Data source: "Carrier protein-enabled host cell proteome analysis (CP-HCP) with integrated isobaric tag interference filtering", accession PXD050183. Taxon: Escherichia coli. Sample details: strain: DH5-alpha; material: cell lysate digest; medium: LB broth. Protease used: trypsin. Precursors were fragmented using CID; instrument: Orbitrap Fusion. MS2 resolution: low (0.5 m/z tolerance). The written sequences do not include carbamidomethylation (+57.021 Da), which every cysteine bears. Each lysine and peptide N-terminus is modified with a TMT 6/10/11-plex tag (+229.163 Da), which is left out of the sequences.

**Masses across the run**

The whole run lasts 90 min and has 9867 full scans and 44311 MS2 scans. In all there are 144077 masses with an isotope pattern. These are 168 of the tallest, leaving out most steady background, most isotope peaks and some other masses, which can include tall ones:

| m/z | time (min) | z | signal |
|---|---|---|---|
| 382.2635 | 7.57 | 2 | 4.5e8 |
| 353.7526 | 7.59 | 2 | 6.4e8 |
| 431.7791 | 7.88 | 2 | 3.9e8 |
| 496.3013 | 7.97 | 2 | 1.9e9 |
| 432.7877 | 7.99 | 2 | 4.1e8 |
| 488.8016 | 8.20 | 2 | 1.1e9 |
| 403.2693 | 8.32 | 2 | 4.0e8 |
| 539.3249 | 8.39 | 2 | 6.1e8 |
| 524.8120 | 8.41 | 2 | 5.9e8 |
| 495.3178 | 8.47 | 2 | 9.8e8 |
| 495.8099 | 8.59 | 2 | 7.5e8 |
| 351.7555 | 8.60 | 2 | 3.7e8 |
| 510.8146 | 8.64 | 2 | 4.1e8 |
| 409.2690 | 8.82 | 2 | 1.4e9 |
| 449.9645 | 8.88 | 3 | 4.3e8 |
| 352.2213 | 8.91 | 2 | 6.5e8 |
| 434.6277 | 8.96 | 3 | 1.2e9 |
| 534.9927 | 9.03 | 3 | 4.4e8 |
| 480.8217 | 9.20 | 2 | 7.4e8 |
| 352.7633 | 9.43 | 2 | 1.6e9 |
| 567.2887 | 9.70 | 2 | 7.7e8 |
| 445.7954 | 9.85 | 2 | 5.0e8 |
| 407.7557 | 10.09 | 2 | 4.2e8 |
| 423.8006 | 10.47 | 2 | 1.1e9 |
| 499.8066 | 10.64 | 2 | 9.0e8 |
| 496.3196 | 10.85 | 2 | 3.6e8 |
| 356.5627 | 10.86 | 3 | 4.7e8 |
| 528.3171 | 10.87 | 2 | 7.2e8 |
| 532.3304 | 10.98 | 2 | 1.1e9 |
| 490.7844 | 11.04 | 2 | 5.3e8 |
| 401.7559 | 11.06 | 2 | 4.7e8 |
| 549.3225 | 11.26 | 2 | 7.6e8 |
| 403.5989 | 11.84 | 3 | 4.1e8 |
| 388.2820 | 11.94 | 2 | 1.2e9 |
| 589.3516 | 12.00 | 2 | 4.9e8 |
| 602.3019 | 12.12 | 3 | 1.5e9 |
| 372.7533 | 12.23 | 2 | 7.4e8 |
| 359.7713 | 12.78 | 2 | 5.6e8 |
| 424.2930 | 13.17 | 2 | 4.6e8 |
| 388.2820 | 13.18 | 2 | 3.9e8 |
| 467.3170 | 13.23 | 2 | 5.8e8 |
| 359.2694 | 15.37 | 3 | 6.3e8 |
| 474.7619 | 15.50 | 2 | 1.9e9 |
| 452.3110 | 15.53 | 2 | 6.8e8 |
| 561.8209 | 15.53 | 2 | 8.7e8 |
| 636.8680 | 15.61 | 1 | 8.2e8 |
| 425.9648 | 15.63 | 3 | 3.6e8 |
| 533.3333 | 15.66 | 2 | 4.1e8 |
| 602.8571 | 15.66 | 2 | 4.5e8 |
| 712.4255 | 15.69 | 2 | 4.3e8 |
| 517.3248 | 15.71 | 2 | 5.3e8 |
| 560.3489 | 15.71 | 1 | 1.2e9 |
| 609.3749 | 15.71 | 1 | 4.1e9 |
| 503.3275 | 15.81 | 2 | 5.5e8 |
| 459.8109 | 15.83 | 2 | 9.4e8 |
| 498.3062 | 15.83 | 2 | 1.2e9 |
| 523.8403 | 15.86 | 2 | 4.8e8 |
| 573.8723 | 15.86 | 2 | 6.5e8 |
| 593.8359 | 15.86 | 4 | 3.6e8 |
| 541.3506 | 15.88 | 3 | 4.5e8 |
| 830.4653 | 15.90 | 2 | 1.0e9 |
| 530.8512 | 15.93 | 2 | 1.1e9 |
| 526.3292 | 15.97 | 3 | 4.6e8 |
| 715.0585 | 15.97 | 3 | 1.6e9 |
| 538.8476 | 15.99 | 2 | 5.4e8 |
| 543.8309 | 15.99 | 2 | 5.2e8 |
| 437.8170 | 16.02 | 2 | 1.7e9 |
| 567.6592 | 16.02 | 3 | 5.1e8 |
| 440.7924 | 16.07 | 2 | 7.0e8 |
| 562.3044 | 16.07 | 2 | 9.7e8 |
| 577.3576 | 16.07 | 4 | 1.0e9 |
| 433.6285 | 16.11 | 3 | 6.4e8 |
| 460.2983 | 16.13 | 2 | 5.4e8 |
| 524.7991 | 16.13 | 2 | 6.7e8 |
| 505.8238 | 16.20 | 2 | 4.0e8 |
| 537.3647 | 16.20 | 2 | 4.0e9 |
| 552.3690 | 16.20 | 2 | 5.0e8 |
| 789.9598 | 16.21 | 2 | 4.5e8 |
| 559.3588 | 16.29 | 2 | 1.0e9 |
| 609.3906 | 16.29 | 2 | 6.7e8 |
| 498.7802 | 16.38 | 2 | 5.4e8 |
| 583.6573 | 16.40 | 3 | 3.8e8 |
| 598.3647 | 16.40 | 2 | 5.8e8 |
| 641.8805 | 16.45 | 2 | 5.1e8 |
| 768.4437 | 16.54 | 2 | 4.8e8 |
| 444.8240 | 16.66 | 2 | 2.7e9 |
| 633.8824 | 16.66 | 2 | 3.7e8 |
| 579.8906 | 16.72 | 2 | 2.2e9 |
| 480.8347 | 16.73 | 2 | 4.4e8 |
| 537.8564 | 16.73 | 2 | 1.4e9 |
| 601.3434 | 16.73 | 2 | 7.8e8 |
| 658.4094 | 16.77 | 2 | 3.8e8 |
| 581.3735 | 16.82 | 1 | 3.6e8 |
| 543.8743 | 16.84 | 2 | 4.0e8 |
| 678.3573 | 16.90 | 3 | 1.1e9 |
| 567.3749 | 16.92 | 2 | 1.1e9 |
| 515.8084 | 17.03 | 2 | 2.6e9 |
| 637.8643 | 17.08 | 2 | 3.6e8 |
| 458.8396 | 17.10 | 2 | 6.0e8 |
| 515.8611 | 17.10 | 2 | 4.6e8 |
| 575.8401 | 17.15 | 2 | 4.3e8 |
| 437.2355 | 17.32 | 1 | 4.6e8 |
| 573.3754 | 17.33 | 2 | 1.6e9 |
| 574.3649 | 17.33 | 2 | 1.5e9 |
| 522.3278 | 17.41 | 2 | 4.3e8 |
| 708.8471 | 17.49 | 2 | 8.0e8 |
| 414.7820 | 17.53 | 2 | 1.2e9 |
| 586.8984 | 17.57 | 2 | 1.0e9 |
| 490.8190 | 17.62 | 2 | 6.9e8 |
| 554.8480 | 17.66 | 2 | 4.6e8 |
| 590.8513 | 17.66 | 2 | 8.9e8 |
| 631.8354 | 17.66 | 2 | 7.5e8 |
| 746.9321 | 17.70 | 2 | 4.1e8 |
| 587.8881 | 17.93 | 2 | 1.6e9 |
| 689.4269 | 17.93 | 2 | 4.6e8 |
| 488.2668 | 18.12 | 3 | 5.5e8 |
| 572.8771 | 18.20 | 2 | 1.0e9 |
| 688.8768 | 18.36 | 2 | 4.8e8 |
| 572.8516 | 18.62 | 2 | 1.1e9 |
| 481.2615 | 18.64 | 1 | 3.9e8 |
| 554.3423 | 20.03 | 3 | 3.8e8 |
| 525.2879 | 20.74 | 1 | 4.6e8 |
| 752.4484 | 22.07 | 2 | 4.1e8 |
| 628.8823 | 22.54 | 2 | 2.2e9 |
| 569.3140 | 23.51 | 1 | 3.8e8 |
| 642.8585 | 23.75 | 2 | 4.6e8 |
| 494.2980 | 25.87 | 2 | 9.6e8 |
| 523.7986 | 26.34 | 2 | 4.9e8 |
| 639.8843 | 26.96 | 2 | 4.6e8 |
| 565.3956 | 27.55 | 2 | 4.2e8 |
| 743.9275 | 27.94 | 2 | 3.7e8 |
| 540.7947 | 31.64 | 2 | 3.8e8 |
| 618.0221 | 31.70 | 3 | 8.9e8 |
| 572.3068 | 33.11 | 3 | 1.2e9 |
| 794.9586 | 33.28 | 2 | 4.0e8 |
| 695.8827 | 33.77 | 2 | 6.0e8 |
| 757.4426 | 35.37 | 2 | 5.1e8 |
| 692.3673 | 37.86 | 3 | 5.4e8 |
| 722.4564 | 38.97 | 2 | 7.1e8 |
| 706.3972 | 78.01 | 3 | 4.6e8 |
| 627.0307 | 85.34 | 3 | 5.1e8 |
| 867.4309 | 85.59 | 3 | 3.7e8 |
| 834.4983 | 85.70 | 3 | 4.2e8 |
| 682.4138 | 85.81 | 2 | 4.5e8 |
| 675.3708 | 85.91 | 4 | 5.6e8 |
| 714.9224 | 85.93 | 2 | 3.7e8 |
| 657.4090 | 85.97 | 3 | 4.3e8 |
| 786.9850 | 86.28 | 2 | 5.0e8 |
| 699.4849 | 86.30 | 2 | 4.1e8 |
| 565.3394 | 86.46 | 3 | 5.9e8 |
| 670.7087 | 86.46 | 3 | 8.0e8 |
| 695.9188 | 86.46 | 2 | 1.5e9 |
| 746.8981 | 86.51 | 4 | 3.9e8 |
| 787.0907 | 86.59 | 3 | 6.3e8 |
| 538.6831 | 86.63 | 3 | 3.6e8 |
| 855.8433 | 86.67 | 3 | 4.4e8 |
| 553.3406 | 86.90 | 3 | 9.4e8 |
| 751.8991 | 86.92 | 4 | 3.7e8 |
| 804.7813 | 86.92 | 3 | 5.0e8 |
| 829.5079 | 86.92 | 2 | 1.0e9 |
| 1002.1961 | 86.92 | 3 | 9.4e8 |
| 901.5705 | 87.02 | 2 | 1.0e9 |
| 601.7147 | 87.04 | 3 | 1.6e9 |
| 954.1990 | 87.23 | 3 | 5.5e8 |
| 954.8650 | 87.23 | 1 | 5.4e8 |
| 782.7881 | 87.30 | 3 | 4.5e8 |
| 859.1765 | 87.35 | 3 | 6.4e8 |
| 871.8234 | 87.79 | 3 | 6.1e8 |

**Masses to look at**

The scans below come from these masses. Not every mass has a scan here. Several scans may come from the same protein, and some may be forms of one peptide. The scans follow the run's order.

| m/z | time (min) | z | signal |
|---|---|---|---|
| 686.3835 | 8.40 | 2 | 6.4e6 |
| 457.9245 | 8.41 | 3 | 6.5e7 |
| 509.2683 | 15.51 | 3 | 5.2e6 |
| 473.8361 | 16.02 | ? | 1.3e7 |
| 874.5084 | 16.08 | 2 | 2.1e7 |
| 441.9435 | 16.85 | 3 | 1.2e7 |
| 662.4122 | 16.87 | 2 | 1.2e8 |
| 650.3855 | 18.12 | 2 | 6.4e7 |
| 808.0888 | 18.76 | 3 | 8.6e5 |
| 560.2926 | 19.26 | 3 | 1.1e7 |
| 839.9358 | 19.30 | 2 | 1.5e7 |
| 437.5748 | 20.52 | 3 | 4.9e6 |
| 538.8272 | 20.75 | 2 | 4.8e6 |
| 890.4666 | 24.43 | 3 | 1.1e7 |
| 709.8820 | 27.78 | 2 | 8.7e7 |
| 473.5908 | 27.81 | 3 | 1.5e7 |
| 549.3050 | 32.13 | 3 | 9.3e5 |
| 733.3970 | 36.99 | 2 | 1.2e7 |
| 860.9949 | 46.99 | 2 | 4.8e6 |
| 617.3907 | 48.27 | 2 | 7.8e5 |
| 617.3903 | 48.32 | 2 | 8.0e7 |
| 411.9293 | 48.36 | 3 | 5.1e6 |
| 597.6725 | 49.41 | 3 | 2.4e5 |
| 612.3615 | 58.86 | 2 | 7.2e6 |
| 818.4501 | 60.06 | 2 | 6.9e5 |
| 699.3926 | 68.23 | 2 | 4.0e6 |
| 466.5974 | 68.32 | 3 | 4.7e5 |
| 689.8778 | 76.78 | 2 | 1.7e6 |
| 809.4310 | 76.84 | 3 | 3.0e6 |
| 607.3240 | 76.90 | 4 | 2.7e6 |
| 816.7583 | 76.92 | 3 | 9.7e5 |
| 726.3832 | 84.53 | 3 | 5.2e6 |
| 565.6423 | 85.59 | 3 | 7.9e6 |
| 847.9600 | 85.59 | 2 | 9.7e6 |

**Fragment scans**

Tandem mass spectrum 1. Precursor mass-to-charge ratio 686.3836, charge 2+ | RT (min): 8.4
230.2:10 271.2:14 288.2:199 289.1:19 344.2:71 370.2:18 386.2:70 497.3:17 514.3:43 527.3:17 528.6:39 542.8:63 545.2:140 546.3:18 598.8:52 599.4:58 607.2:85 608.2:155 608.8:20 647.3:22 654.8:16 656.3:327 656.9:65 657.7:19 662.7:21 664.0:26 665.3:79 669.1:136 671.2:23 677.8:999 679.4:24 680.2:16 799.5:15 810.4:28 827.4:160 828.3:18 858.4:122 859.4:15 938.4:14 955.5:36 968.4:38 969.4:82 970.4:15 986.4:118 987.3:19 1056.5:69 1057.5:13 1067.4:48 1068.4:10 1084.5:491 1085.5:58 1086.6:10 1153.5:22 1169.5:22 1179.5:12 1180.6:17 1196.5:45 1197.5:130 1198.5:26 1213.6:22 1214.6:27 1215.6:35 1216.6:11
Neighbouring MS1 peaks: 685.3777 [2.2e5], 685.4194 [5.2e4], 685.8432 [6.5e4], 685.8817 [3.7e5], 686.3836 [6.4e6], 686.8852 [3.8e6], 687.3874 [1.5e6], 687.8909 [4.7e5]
Ions assigned: 288.2 = y2 | 386.2 = b1 | 514.3 = b2 | 542.8 = b7^2+ | 545.2 = y4 | 546.3 = y4 isotope | 656.3 = y5-18 | 810.4 = b5-17 | 827.4 = b5 | 828.3 = b5 isotope | 858.4 = y7 | 859.4 = y7 isotope | 955.5 = b6 | 968.4 = y8-18 | 969.4 = y8-17 | 970.4 = y8-17 isotope | 986.4 = y8 | 987.3 = y8 isotope | 1056.5 = a7 | 1067.4 = b7-17 | 1068.4 = b7-17 isotope | 1084.5 = b7 | 1085.5 = b7 isotope | 1169.5 = a8 | 1197.5 = b8 | 1198.5 = b8 isotope
Peptide call: RQPSEQELR - 0.99
Source protein: Bifunctional purine biosynthesis protein PurH (purH, P15639)

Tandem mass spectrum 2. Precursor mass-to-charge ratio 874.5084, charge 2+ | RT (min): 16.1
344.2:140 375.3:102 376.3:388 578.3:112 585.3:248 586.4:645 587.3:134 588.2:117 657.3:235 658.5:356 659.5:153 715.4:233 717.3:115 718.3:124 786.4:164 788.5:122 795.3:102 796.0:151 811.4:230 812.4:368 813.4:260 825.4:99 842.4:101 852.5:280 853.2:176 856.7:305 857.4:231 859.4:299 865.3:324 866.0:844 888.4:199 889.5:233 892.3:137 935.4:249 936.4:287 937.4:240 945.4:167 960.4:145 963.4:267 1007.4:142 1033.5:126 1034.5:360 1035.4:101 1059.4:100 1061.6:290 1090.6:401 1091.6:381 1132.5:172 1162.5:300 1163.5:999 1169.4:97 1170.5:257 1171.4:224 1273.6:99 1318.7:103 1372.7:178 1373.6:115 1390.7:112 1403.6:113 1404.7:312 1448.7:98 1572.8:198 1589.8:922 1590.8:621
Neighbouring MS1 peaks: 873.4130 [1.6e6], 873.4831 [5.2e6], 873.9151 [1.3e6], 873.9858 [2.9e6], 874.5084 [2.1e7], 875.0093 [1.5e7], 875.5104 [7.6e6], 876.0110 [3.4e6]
Ions assigned: 376.3 = y1 | 788.5 = y5 or b6 | 859.4 = b7 | 865.3 = p-18^2+ | 889.5 = y6 | 960.4 = b8 or y7 | 1061.6 = y8 | 1132.5 = y9 | 1170.5 = b10-17 | 1171.4 = b10-17 isotope | 1318.7 = y11 | 1372.7 = b12 | 1373.6 = b12 isotope
Peptide call: EASVATATQVQGK - 0.99
Source protein: Bifunctional purine biosynthesis protein PurH (purH, P15639)

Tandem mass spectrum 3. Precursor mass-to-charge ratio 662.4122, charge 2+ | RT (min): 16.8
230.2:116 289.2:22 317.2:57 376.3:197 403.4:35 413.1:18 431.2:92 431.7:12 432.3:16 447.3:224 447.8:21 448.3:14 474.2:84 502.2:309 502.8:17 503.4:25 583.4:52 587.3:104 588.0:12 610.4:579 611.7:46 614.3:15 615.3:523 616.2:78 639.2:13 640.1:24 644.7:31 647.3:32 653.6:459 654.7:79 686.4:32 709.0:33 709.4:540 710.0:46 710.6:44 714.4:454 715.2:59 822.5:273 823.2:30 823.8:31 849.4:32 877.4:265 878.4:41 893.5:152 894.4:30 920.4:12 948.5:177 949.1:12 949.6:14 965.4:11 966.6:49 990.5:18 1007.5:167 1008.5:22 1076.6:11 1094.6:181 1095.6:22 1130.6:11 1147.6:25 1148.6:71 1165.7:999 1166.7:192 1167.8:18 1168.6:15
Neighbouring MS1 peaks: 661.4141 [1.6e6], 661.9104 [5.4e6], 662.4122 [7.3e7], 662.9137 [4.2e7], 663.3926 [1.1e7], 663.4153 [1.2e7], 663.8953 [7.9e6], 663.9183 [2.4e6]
Ions assigned: 289.2 = a1 | 317.2 = b1 | 376.3 = y1 | 431.2 = b2 | 447.3 = y2 | 474.2 = a3 | 502.2 = b3 | 587.3 = a4 | 610.4 = y3 | 615.3 = b4 | 616.2 = b4 isotope | 653.6 = p-18^2+ | 686.4 = a5 | 709.4 = y4 | 714.4 = b5 | 822.5 = y5 | 849.4 = a6 | 877.4 = b6 | 878.4 = b6 isotope | 893.5 = y6 | 894.4 = y6 isotope | 948.5 = b7 | 1007.5 = y7 | 1008.5 = y7 isotope
Peptide call: SNAIVYAK - 0.99
Source protein: Bifunctional purine biosynthesis protein PurH (purH, P15639)

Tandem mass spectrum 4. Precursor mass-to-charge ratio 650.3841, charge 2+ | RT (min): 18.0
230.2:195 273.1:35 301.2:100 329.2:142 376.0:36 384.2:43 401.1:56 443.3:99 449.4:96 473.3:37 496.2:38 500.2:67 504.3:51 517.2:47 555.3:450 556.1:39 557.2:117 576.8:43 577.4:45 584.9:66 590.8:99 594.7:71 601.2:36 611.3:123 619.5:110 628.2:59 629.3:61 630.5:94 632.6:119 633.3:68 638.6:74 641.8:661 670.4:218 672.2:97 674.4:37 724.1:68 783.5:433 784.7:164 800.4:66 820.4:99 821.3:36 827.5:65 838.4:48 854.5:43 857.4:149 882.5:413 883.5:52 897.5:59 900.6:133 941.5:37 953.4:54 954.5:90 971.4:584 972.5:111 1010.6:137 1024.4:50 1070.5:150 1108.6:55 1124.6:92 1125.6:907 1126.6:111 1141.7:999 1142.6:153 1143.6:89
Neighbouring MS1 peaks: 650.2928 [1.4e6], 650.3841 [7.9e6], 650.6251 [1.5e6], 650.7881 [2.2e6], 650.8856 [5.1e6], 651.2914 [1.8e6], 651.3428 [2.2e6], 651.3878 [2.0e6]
Ions assigned: 273.1 = y2-17 | 301.2 = a1 | 329.2 = b1 | 401.1 = y3-17 | 443.3 = b2 | 517.2 = y4 | 557.2 = b4 | 641.8 = p-18^2+ | 670.4 = b5 | 783.5 = b6 | 800.4 = y7 | 854.5 = a7 | 857.4 = y8 | 882.5 = b7 | 883.5 = b7 isotope | 953.4 = y9-18 | 954.5 = y9-17 | 971.4 = y9 | 972.5 = y9 isotope | 1010.6 = b8 | 1108.6 = b9-17 | 1125.6 = b9 | 1126.6 = b9 isotope
Peptide call: VNGGLLVQDR - 0.99
Source protein: Bifunctional purine biosynthesis protein PurH (purH, P15639)

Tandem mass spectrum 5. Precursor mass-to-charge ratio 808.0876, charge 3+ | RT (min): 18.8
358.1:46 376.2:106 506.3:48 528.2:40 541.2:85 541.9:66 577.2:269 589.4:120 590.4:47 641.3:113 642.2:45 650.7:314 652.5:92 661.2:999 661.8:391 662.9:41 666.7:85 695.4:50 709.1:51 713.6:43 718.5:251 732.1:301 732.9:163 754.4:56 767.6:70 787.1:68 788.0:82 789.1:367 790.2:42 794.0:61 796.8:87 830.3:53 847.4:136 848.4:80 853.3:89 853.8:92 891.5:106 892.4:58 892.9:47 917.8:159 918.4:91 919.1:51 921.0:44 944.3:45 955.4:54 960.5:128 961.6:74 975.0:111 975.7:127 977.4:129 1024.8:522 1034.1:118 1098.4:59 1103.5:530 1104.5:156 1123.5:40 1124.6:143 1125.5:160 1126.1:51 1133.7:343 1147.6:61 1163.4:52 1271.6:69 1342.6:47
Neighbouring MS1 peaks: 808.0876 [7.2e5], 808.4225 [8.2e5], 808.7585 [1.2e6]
Ions assigned: 376.2 = y1 | 541.2 = b8^2+ | 577.2 = b9^2+ | 589.4 = y3 | 590.4 = y3 isotope | 641.3 = b10-18^2+ | 650.7 = b10^2+ | 718.5 = y4 | 732.1 = b11^2+ | 754.4 = b5 | 830.3 = y5-17 | 847.4 = y5 | 848.4 = y5 isotope | 853.3 = b13^2+ | 917.8 = b14^2+ | 960.5 = y6 | 961.6 = y6 isotope | 1123.5 = y7
Peptide call: GENSHQQAAFYIEENVK - 0.99
Source protein: Bifunctional purine biosynthesis protein PurH (purH, P15639)

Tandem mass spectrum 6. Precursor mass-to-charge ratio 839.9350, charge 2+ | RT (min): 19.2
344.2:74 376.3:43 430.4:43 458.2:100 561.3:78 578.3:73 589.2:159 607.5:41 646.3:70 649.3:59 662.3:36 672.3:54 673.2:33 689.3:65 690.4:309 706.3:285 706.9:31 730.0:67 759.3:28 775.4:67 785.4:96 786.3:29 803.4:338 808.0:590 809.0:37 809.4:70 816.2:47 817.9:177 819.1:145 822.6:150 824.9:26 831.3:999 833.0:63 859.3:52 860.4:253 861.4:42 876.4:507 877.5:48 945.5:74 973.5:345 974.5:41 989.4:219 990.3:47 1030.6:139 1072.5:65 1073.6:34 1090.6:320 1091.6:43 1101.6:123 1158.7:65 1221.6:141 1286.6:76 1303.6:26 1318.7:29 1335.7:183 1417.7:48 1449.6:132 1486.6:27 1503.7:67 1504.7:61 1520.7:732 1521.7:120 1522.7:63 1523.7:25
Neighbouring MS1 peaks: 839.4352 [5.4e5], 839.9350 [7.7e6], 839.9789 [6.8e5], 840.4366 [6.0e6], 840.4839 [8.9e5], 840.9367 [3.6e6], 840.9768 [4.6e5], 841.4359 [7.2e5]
Ions assigned: 344.2 = b1 | 376.3 = y3-17 | 458.2 = b2 | 578.3 = y5 | 589.2 = b3 | 649.3 = y6 | 662.3 = a4 | 672.3 = b4-18 | 689.3 = y7-17 | 690.4 = b4 | 706.3 = y7 | 775.4 = a5 | 785.4 = b5-18 | 803.4 = b5 | 819.1 = y8 | 831.3 = p-18^2+ | 859.3 = y9-17 | 860.4 = b6 | 861.4 = b6 isotope | 876.4 = y9 | 877.5 = y9 isotope | 945.5 = a7 | 973.5 = b7 | 974.5 = b7 isotope | 989.4 = y10 | 990.3 = y10 isotope | 1030.6 = b8 | 1072.5 = y11-18 | 1090.6 = y11 | 1091.6 = y11 isotope | 1101.6 = b9 | 1158.7 = b10 | 1221.6 = y12 | 1286.6 = b11 | 1318.7 = y13-17 | 1335.7 = y13 | 1417.7 = b12 | 1486.6 = b13-18
Peptide call: NNMTIGIGAGQMSR - 0.99
Source protein: Bifunctional purine biosynthesis protein PurH (purH, P15639)

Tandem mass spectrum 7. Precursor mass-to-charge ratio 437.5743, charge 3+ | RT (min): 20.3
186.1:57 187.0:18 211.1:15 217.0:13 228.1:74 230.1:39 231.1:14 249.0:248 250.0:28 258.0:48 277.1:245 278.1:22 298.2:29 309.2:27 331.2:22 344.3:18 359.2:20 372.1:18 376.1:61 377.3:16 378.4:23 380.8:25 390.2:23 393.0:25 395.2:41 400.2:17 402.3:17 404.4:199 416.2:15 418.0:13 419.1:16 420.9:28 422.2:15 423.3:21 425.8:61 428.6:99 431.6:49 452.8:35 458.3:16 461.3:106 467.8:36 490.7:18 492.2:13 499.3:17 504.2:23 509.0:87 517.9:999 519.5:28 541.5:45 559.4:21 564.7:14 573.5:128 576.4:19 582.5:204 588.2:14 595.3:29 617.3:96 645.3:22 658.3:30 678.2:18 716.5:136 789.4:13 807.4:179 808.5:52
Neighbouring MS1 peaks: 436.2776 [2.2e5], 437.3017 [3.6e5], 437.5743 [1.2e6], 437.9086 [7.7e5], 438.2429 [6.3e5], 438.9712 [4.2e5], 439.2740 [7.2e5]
Ions assigned: none made
Peptide call: no peptide assigned

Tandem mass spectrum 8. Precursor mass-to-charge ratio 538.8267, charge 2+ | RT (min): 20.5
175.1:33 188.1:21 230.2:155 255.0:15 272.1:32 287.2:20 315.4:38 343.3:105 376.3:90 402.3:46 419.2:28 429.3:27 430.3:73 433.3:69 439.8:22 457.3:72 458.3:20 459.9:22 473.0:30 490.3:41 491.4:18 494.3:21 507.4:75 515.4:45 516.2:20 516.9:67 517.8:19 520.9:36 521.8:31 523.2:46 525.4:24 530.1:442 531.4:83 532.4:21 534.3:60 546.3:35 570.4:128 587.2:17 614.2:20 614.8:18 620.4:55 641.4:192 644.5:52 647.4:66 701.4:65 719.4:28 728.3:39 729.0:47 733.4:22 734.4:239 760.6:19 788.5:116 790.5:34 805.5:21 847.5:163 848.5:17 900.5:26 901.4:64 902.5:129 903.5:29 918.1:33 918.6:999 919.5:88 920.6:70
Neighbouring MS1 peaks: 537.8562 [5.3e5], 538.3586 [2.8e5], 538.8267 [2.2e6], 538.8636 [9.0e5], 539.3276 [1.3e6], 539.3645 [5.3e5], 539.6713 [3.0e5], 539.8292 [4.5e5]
Ions assigned: 175.1 = y1 | 272.1 = y2-17 | 287.2 = b1 | 419.2 = y3-17 | 429.3 = a3 | 457.3 = b3 | 458.3 = b3 isotope | 490.3 = y4-17 | 491.4 = y4-17 isotope | 530.1 = p-18^2+ | 570.4 = b4 | 620.4 = y5 | 641.4 = b5 | 733.4 = y6 | 788.5 = b6 | 790.5 = y7 | 902.5 = b7 | 903.5 = b7 isotope
Peptide call: GGIIAFNR - 0.99
Source protein: Bifunctional purine biosynthesis protein PurH (purH, P15639)

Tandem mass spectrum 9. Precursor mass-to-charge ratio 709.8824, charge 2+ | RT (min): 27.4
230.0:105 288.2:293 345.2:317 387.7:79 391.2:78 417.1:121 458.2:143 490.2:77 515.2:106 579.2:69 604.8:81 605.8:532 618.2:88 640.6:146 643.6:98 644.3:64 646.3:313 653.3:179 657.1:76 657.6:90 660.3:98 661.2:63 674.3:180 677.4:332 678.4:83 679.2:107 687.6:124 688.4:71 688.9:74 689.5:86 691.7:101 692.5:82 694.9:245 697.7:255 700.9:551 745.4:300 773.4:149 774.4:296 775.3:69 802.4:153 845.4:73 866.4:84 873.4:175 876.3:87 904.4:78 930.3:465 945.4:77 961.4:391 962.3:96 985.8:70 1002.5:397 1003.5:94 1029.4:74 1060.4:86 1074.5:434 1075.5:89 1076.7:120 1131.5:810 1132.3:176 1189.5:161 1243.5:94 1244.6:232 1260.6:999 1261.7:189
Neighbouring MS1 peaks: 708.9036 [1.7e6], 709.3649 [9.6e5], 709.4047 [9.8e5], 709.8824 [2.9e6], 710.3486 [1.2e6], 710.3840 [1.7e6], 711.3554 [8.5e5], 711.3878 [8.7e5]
Ions assigned: 288.2 = y2 | 345.2 = b1 | 417.1 = y3 | 458.2 = b2 | 515.2 = b3 | 646.3 = b4 | 674.3 = y6 | 700.9 = p-18^2+ | 745.4 = b5 | 773.4 = y7 | 774.4 = a6 | 802.4 = b6 | 845.4 = a7 | 873.4 = b7 | 904.4 = y8 | 961.4 = y9 | 962.3 = y9 isotope | 1002.5 = b8 | 1003.5 = b8 isotope | 1074.5 = y10 | 1075.5 = y10 isotope | 1131.5 = b9 | 1132.3 = b9 isotope | 1244.6 = b10
Peptide call: DLGMVGAEELR - 0.99
Source protein: Bifunctional purine biosynthesis protein PurH (purH, P15639)

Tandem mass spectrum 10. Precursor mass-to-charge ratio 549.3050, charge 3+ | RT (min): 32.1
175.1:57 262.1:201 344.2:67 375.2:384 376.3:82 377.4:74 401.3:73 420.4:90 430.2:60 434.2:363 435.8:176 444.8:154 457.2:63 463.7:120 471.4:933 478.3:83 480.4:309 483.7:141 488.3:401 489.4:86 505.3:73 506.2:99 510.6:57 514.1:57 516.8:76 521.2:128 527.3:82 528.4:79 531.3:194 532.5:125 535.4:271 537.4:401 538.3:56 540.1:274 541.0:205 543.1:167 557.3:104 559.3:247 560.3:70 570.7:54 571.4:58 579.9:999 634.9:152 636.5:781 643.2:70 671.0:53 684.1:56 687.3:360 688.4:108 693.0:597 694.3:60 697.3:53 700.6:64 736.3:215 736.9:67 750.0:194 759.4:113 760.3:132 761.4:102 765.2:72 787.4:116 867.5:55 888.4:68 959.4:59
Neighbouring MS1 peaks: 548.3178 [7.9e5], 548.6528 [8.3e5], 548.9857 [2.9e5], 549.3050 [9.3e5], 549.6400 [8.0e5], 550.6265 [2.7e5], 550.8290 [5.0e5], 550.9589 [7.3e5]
Ions assigned: 175.1 = y1 | 262.1 = y2 | 344.2 = y6^2+ | 375.2 = y3 | 376.3 = y3 isotope | 430.2 = y8^2+ | 435.8 = b6-18^2+ | 444.8 = b6^2+ | 471.4 = b7-18^2+ | 480.4 = b7^2+ | 488.3 = y4 | 489.4 = y4 isotope | 521.2 = y10-18^2+ | 535.4 = b8-18^2+ | 559.3 = y5 | 560.3 = y5 isotope | 570.7 = b9-18^2+ | 579.9 = b9^2+ | 636.5 = b10^2+ | 687.3 = y6 | 688.4 = y6 isotope | 693.0 = b11^2+ | 736.3 = b12^2+ | 759.4 = a5 | 787.4 = b5 | 888.4 = b6 | 959.4 = b7
Peptide call: ELDAETAQAIISR - 0.99
Source protein: Bifunctional purine biosynthesis protein PurH (purH, P15639)

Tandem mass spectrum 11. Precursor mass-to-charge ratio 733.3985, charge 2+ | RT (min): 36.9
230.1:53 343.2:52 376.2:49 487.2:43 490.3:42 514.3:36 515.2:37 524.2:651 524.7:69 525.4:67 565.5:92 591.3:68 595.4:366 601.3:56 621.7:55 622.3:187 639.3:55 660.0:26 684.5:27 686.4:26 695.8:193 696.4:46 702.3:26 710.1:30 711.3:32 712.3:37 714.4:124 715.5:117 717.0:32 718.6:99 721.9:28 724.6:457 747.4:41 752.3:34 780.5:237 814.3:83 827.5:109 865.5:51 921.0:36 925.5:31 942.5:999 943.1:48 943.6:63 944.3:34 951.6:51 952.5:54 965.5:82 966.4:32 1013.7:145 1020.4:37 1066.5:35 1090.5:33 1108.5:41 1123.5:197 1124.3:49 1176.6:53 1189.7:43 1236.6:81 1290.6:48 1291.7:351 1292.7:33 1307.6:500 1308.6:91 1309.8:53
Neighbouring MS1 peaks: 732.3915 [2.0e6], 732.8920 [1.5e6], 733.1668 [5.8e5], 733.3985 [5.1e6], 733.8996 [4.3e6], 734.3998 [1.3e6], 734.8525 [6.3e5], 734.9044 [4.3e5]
Ions assigned: 343.2 = b1 | 514.3 = b3 | 524.2 = y4 | 601.3 = b4 | 622.3 = y5-17 | 639.3 = y5 | 686.4 = a5 | 696.4 = b5-18 | 714.4 = b5 | 724.6 = p-18^2+ | 752.3 = y6 | 827.5 = b6 | 865.5 = y7 | 925.5 = b7-17 | 942.5 = b7 | 952.5 = y8 | 1013.7 = b8 | 1066.5 = y9 | 1123.5 = y10 | 1176.6 = b9 | 1291.7 = b10 | 1292.7 = b10 isotope
Peptide call: IGNSILDAYDR - 0.99
Source protein: Bifunctional purine biosynthesis protein PurH (purH, P15639)

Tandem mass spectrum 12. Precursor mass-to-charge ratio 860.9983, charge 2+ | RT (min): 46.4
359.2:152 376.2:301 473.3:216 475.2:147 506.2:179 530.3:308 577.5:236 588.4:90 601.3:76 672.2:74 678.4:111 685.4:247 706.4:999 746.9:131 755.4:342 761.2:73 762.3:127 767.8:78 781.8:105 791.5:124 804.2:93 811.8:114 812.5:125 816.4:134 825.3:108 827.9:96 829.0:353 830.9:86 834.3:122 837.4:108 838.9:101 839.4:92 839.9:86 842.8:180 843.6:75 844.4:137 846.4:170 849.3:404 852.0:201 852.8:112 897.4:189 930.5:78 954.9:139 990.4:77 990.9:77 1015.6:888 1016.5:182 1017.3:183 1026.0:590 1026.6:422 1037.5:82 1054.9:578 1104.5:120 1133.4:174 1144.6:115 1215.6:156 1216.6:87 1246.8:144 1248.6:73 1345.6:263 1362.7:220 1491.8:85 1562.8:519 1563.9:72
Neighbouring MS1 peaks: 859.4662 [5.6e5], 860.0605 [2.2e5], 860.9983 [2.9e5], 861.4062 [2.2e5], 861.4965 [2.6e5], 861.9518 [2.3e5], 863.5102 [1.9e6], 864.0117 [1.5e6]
Ions assigned: 359.2 = b1 | 376.2 = y1 | 475.2 = y2 | 506.2 = b2 | 588.4 = y3 | 678.4 = a4 | 706.4 = b4 | 846.4 = a6 | 852.0 = p-18^2+ | 1015.6 = y7 | 1016.5 = y7 isotope | 1133.4 = b8 | 1144.6 = y8 | 1215.6 = y9 | 1216.6 = y9 isotope | 1345.6 = b10 | 1362.7 = y10
Peptide call: EFAEPACVIVK - 0.99
Source protein: Bifunctional purine biosynthesis protein PurH (purH, P15639)

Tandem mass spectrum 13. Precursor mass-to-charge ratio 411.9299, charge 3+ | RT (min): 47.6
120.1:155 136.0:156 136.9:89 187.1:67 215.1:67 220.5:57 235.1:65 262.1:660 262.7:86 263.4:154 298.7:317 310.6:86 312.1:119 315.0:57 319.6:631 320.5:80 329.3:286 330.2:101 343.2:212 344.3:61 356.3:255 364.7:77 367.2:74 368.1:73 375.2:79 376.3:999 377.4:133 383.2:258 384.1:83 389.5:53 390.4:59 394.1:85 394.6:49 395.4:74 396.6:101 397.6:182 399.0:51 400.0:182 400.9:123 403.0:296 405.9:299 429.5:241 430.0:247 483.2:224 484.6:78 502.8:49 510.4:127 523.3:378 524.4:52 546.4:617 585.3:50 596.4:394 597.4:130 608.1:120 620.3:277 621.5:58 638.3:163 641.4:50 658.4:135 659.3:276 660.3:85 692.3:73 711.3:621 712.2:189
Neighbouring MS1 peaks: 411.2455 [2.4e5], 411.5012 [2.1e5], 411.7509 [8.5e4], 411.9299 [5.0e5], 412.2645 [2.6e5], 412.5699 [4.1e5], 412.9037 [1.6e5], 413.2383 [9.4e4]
Ions assigned: 120.1 = Imm-F | 262.1 = y2^2+ | 298.7 = b4^2+ | 319.6 = y3^2+ | 329.3 = b1 | 356.3 = b5^2+ | 376.3 = y1 | 377.4 = y1 isotope | 405.9 = p-18^3+ | 430.0 = b6^2+ | 483.2 = b3 | 523.3 = y2 | 524.4 = y2 isotope | 596.4 = b4 | 597.4 = b4 isotope | 620.3 = y3-18 | 638.3 = y3 | 711.3 = b5 | 712.2 = b5 isotope
Peptide call: VPGLDFK - 0.95
Source protein: Bifunctional purine biosynthesis protein PurH (purH, P15639)

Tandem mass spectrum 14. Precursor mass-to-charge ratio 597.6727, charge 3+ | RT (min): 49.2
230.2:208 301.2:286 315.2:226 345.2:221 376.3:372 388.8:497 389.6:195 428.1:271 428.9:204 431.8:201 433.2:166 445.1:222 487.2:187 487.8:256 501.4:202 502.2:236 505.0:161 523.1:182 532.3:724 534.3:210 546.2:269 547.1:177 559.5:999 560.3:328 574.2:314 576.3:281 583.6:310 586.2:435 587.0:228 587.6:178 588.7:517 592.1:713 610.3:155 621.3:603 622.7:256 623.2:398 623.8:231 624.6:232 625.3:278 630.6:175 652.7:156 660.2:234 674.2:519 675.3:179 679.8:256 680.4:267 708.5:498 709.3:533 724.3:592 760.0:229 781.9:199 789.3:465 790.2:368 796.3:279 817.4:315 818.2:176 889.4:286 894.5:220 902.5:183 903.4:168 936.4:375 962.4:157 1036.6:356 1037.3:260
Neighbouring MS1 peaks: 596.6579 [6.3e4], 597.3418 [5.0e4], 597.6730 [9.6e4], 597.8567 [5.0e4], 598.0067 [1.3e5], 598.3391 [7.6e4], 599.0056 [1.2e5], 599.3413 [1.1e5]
Ions assigned: 315.2 = b4^2+ | 345.2 = y3 | 388.8 = b5^2+ | 445.1 = b6^2+ | 502.2 = b7^2+ | 559.5 = b8^2+ | 674.2 = y6 | 675.3 = y6 isotope | 724.3 = b11^2+ | 789.3 = y7 | 889.4 = b6 | 902.5 = y8
Peptide call: RGGEFIIDTVEAVR - 0.75; none of these - 0.25
Source protein: Protein-L-isoaspartate O-methyltransferase (pcm, P0A7A6), if the peptide is right

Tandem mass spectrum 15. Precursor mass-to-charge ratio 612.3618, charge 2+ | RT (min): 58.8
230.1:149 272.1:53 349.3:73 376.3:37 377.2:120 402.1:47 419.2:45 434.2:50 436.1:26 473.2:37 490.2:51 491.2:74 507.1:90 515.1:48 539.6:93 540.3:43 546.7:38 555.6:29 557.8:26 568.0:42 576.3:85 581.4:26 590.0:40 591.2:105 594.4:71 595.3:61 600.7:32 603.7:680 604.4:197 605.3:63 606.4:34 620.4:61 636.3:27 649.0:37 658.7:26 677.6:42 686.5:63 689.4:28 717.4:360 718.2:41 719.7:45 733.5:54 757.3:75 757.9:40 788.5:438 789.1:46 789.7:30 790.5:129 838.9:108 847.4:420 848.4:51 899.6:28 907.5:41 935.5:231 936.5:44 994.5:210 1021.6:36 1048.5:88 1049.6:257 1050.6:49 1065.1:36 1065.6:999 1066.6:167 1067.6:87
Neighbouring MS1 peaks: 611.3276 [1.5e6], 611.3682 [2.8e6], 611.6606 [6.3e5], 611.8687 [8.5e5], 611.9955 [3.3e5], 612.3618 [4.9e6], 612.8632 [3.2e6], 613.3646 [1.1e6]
Compared with scan 8, the neutral mass is about 147.07 Da heavier. Recurring here: that scan's y5, y6 and y7. Shifted by that mass: that scan's b1 to 434.2 (b2 here), b3 to 604.4 (b4 here), b4 to 717.4 (b5 here), b5 to 788.5 (b6 here), b6 to 935.5 (b7 here).
Ions assigned: 272.1 = y2-17 | 349.3 = a1 | 377.2 = b1 | 419.2 = y3-17 | 434.2 = b2 | 436.1 = y3 | 473.2 = b3-18 | 490.2 = y4-17 | 491.2 = b3 | 507.1 = y4 | 603.7 = p-18^2+ | 604.4 = b4 | 605.3 = b4 isotope | 620.4 = y5 | 689.4 = a5 | 717.4 = b5 | 718.2 = b5 isotope | 733.5 = y6 | 788.5 = b6 | 790.5 = y7 | 847.4 = y8 | 848.4 = y8 isotope | 907.5 = a7 | 935.5 = b7 | 936.5 = b7 isotope | 1021.6 = a8 | 1049.6 = b8 | 1050.6 = b8 isotope
Peptide call: FGGIIAFNR - 0.99
Source protein: Bifunctional purine biosynthesis protein PurH (purH, P15639)

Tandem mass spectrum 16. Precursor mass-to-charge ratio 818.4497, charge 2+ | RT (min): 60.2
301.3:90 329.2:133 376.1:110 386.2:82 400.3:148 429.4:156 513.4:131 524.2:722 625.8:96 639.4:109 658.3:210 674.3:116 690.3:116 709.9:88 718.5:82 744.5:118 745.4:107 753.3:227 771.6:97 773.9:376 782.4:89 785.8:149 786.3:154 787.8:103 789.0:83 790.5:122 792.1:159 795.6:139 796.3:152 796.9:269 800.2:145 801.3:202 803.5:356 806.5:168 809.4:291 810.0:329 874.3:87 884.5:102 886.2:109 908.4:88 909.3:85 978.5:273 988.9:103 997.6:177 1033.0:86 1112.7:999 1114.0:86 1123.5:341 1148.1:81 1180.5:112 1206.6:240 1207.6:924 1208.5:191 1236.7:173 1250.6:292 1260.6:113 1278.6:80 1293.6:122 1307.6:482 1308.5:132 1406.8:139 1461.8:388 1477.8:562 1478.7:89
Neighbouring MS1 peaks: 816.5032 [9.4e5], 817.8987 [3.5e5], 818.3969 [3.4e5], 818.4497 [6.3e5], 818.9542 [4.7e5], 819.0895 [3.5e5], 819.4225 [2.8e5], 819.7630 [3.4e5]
Against scan 11, this peptide measures about 170.10 Da heavier. Shared peaks include that scan's y4, y5 and y10. Moved by the same mass: that scan's b1 to 513.4 (b3 here), b4 to 771.6 (b6 here), b5 to 884.5 (b7 here), b6 to 997.6 (b8 here), b7 to 1112.7 (b9 here).
Ions assigned: 301.3 = a1 | 329.2 = b1 | 400.3 = b2 | 513.4 = b3 | 524.2 = y4 | 639.4 = y5 | 753.3 = b6-18 | 771.6 = b6 | 809.4 = p-18^2+ | 884.5 = b7 | 997.6 = b8 | 1112.7 = b9 | 1123.5 = y10 | 1236.7 = y11 | 1307.6 = y12 | 1308.5 = y12 isotope | 1461.8 = b12
Peptide call: VAIGNSILDAYDR - 0.99
Source protein: Bifunctional purine biosynthesis protein PurH (purH, P15639)

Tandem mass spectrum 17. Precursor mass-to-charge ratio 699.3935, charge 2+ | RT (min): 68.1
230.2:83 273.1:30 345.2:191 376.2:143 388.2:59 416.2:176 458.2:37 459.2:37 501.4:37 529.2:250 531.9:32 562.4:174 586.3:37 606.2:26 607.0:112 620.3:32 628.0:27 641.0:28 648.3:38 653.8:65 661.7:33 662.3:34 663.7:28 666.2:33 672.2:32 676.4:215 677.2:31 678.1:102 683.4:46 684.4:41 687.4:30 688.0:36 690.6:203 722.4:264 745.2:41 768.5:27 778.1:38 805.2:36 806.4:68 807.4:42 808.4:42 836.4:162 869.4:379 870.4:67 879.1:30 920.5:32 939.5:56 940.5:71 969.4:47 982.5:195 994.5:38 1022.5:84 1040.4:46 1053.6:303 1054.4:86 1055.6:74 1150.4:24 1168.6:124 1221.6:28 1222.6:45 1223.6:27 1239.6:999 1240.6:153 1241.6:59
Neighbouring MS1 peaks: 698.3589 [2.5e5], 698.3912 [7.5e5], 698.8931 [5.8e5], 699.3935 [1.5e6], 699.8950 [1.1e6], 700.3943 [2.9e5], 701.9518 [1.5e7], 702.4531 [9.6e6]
Ions assigned: 345.2 = b1 | 376.2 = y1 | 388.2 = a2 | 416.2 = b2 | 501.4 = a3 | 529.2 = b3 | 562.4 = y2 | 648.3 = a4 | 676.4 = b4 | 677.2 = b4 isotope | 690.6 = p-18^2+ | 722.4 = y3 | 808.4 = a5 | 836.4 = b5 | 869.4 = y4 | 870.4 = y4 isotope | 982.5 = y5 | 994.5 = a6 | 1022.5 = b6 | 1053.6 = y6 | 1054.4 = y6 isotope
Peptide call: DALFCWK - 0.99
Source protein: Bifunctional purine biosynthesis protein PurH (purH, P15639)

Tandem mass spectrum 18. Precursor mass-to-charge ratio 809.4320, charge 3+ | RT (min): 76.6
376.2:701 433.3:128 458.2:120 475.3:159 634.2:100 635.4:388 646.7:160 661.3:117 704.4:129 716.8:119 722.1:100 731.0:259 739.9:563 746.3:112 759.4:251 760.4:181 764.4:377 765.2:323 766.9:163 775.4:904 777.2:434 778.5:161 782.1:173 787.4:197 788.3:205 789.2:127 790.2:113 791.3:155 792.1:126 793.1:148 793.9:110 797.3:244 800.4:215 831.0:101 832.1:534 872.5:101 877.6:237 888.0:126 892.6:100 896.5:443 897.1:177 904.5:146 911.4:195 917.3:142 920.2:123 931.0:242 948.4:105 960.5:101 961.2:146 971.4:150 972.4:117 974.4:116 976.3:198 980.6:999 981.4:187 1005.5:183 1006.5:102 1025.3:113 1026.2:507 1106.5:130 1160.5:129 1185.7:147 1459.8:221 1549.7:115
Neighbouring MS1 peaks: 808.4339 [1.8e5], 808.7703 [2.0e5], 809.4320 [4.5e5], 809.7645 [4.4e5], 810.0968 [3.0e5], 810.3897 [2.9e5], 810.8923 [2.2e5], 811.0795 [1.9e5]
Ions assigned: 376.2 = y1 | 475.3 = y2 | 635.4 = y3 | 704.4 = b11^2+ | 731.0 = b12-18^2+ | 739.9 = b12^2+ | 764.4 = y4 | 775.4 = b13^2+ | 778.5 = b5 | 832.1 = b14^2+ | 877.6 = y5 | 892.6 = b6 | 896.5 = b15^2+ | 948.4 = y6 | 1005.5 = b7 | 1006.5 = b7 isotope | 1026.2 = b17^2+ | 1549.7 = b13
Peptide call: ALSYNNIADTDAALECVK - 0.99
Source protein: Bifunctional purine biosynthesis protein PurH (purH, P15639)

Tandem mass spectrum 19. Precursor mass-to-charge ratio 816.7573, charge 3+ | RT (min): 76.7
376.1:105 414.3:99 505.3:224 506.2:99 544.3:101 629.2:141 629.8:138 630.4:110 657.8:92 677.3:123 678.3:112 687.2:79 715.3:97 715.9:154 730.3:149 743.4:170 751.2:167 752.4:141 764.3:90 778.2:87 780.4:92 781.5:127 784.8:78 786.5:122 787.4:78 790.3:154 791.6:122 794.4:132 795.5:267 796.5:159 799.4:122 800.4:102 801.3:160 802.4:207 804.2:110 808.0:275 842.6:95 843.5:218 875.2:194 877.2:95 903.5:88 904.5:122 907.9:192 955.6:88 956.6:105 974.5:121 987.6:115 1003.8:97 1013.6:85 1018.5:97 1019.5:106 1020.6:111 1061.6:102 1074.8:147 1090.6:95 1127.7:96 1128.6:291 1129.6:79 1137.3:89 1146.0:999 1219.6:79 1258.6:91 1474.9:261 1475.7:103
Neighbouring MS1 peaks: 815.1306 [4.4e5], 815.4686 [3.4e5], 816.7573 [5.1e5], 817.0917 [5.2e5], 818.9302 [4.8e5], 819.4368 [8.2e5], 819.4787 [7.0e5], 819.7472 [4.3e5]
Ions assigned: 376.1 = y1 | 414.3 = b2 | 629.2 = y9^2+ | 687.2 = y10^2+ | 715.3 = b11^2+ | 751.2 = b12^2+ | 764.3 = y4 | 786.5 = b13^2+ | 907.9 = b15^2+ | 974.5 = y15^2+ | 987.6 = b16^2+ or b7-18 | 1018.5 = y16^2+ | 1019.5 = y7 | 1074.8 = y17^2+
Peptide call: ALSYNNIADTDAALECVK with a sodium ion in place of a proton (+21.982 Da) (unlocalised) - 0.40; none of these - 0.60
Source protein: Bifunctional purine biosynthesis protein PurH (purH, P15639), if the peptide is right

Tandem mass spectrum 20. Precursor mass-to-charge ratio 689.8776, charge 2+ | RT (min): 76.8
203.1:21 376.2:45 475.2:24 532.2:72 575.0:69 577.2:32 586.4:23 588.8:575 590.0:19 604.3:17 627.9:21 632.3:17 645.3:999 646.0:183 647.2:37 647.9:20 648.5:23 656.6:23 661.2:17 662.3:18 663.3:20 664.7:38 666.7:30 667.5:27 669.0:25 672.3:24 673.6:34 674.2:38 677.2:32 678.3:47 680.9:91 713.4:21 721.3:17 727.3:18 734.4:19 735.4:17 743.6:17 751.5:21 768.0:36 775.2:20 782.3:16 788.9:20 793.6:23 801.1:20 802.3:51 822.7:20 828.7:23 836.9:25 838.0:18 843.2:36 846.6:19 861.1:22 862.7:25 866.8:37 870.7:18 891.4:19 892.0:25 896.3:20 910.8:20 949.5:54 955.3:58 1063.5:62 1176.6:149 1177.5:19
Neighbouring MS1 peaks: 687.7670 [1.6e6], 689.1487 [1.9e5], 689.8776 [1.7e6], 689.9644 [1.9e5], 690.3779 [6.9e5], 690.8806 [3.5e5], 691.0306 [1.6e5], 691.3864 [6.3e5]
Ions assigned: 203.1 = y2 | 577.2 = y6 | 648.5 = y7 | 680.9 = p-18^2+ | 713.4 = b5-18 | 802.3 = b6 | 949.5 = b7 | 1063.5 = b9 | 1176.6 = b10 | 1177.5 = b10 isotope
Peptide call: TDPTSAFGGIIA - 0.90
Source protein: Bifunctional purine biosynthesis protein PurH (purH, P15639)

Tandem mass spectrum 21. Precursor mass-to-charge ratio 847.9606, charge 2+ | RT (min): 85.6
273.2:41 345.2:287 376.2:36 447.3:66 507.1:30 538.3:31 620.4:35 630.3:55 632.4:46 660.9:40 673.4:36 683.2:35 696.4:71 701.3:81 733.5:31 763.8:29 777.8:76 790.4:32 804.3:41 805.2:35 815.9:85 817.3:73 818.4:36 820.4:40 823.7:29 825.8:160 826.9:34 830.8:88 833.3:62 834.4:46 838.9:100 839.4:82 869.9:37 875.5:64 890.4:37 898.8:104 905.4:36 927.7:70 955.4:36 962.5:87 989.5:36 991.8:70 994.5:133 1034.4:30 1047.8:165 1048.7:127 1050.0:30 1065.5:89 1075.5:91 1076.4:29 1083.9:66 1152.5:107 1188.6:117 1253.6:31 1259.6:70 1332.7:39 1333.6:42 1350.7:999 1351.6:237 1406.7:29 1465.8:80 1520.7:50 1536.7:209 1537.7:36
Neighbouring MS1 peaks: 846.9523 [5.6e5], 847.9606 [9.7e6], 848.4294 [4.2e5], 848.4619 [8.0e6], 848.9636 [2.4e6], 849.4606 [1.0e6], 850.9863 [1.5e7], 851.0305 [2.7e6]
Against scan 15, this peptide measures about 471.20 Da heavier. The peaks in common include scan 15's y4, y5, y6 and y7. Shifted by that mass: that scan's b2 to 905.4 (b7 here), b3 to 962.5 (b8 here), b4 to 1075.5 (b9 here), b5 to 1188.6 (b10 here), b6 to 1259.6 (b11 here).
Ions assigned: 345.2 = b1 | 507.1 = y4 | 620.4 = y5 | 630.3 = b4 | 673.4 = a5 | 683.2 = b5-18 | 701.3 = b5 | 733.5 = y6 | 790.4 = y7 | 820.4 = a6 | 838.9 = p-18^2+ | 905.4 = b7 | 962.5 = b8 | 994.5 = y9 | 1065.5 = y10 | 1075.5 = b9 | 1076.4 = b9 isotope | 1152.5 = y11 | 1188.6 = b10 | 1253.6 = y12 | 1259.6 = b11 | 1332.7 = y13-18 | 1350.7 = y13 | 1351.6 = y13 isotope | 1406.7 = b12 | 1520.7 = b13
Peptide call: DPTSAFGGIIAFNR - 0.99
Source protein: Bifunctional purine biosynthesis protein PurH (purH, P15639)

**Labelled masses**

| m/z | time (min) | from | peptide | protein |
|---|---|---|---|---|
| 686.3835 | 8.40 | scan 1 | RQPSEQELR | purH |
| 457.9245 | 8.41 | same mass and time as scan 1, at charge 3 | RQPSEQELR | purH |
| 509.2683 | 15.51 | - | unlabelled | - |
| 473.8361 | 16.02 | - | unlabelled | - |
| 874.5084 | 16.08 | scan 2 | EASVATATQVQGK | purH |
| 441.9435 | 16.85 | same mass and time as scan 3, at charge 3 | SNAIVYAK | purH |
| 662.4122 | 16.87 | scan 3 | SNAIVYAK | purH |
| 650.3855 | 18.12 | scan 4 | VNGGLLVQDR | purH |
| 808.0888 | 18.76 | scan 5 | GENSHQQAAFYIEENVK | purH |
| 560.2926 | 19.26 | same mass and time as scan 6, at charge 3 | NNMTIGIGAGQMSR | purH |
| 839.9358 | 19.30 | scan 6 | NNMTIGIGAGQMSR | purH |
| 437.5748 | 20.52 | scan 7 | unlabelled | - |
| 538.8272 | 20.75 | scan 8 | GGIIAFNR | purH |
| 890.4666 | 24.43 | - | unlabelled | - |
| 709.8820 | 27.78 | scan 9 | DLGMVGAEELR | purH |
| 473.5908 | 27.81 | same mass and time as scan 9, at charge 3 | DLGMVGAEELR | purH |
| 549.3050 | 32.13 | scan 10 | ELDAETAQAIISR | purH |
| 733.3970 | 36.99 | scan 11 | IGNSILDAYDR | purH |
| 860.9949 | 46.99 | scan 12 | EFAEPACVIVK | purH |
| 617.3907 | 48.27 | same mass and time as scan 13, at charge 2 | VPGLDFK | purH |
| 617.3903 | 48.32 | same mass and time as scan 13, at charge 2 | VPGLDFK | purH |
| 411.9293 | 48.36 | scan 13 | VPGLDFK | purH |
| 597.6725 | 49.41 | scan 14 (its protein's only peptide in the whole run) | RGGEFIIDTVEAVR (uncertain) | pcm, if the peptide is right (rests on one peptide) |
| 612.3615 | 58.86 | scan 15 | FGGIIAFNR | purH |
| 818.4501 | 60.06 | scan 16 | VAIGNSILDAYDR | purH |
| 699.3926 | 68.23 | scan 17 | DALFCWK | purH |
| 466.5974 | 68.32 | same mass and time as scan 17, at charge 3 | DALFCWK | purH |
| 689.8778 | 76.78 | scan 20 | TDPTSAFGGIIA | purH |
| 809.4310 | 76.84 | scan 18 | ALSYNNIADTDAALECVK | purH |
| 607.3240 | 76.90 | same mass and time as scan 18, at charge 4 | ALSYNNIADTDAALECVK | purH |
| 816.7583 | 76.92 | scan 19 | ALSYNNIADTDAALECVK with a sodium ion in place of a proton (+21.982 Da) (unlocalised) (only a guess) | purH, if the peptide is right |
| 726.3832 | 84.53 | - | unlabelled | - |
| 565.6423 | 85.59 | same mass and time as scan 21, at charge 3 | DPTSAFGGIIAFNR | purH |
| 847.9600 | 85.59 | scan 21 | DPTSAFGGIIAFNR | purH |

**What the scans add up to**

- Scans 1, 2, 3, 4, 5, 6, 8, 9, 10, 11, 12, 13, 15, 16, 17, 18, 20 and 21: 18 peptides of Bifunctional purine biosynthesis protein PurH (purH, P15639). These scans cover residues 229-287, 294-306, 310-337, 374-380, 382-402, 407-422 and 429-450 of its 529 residues. Scan 19 may belong here too.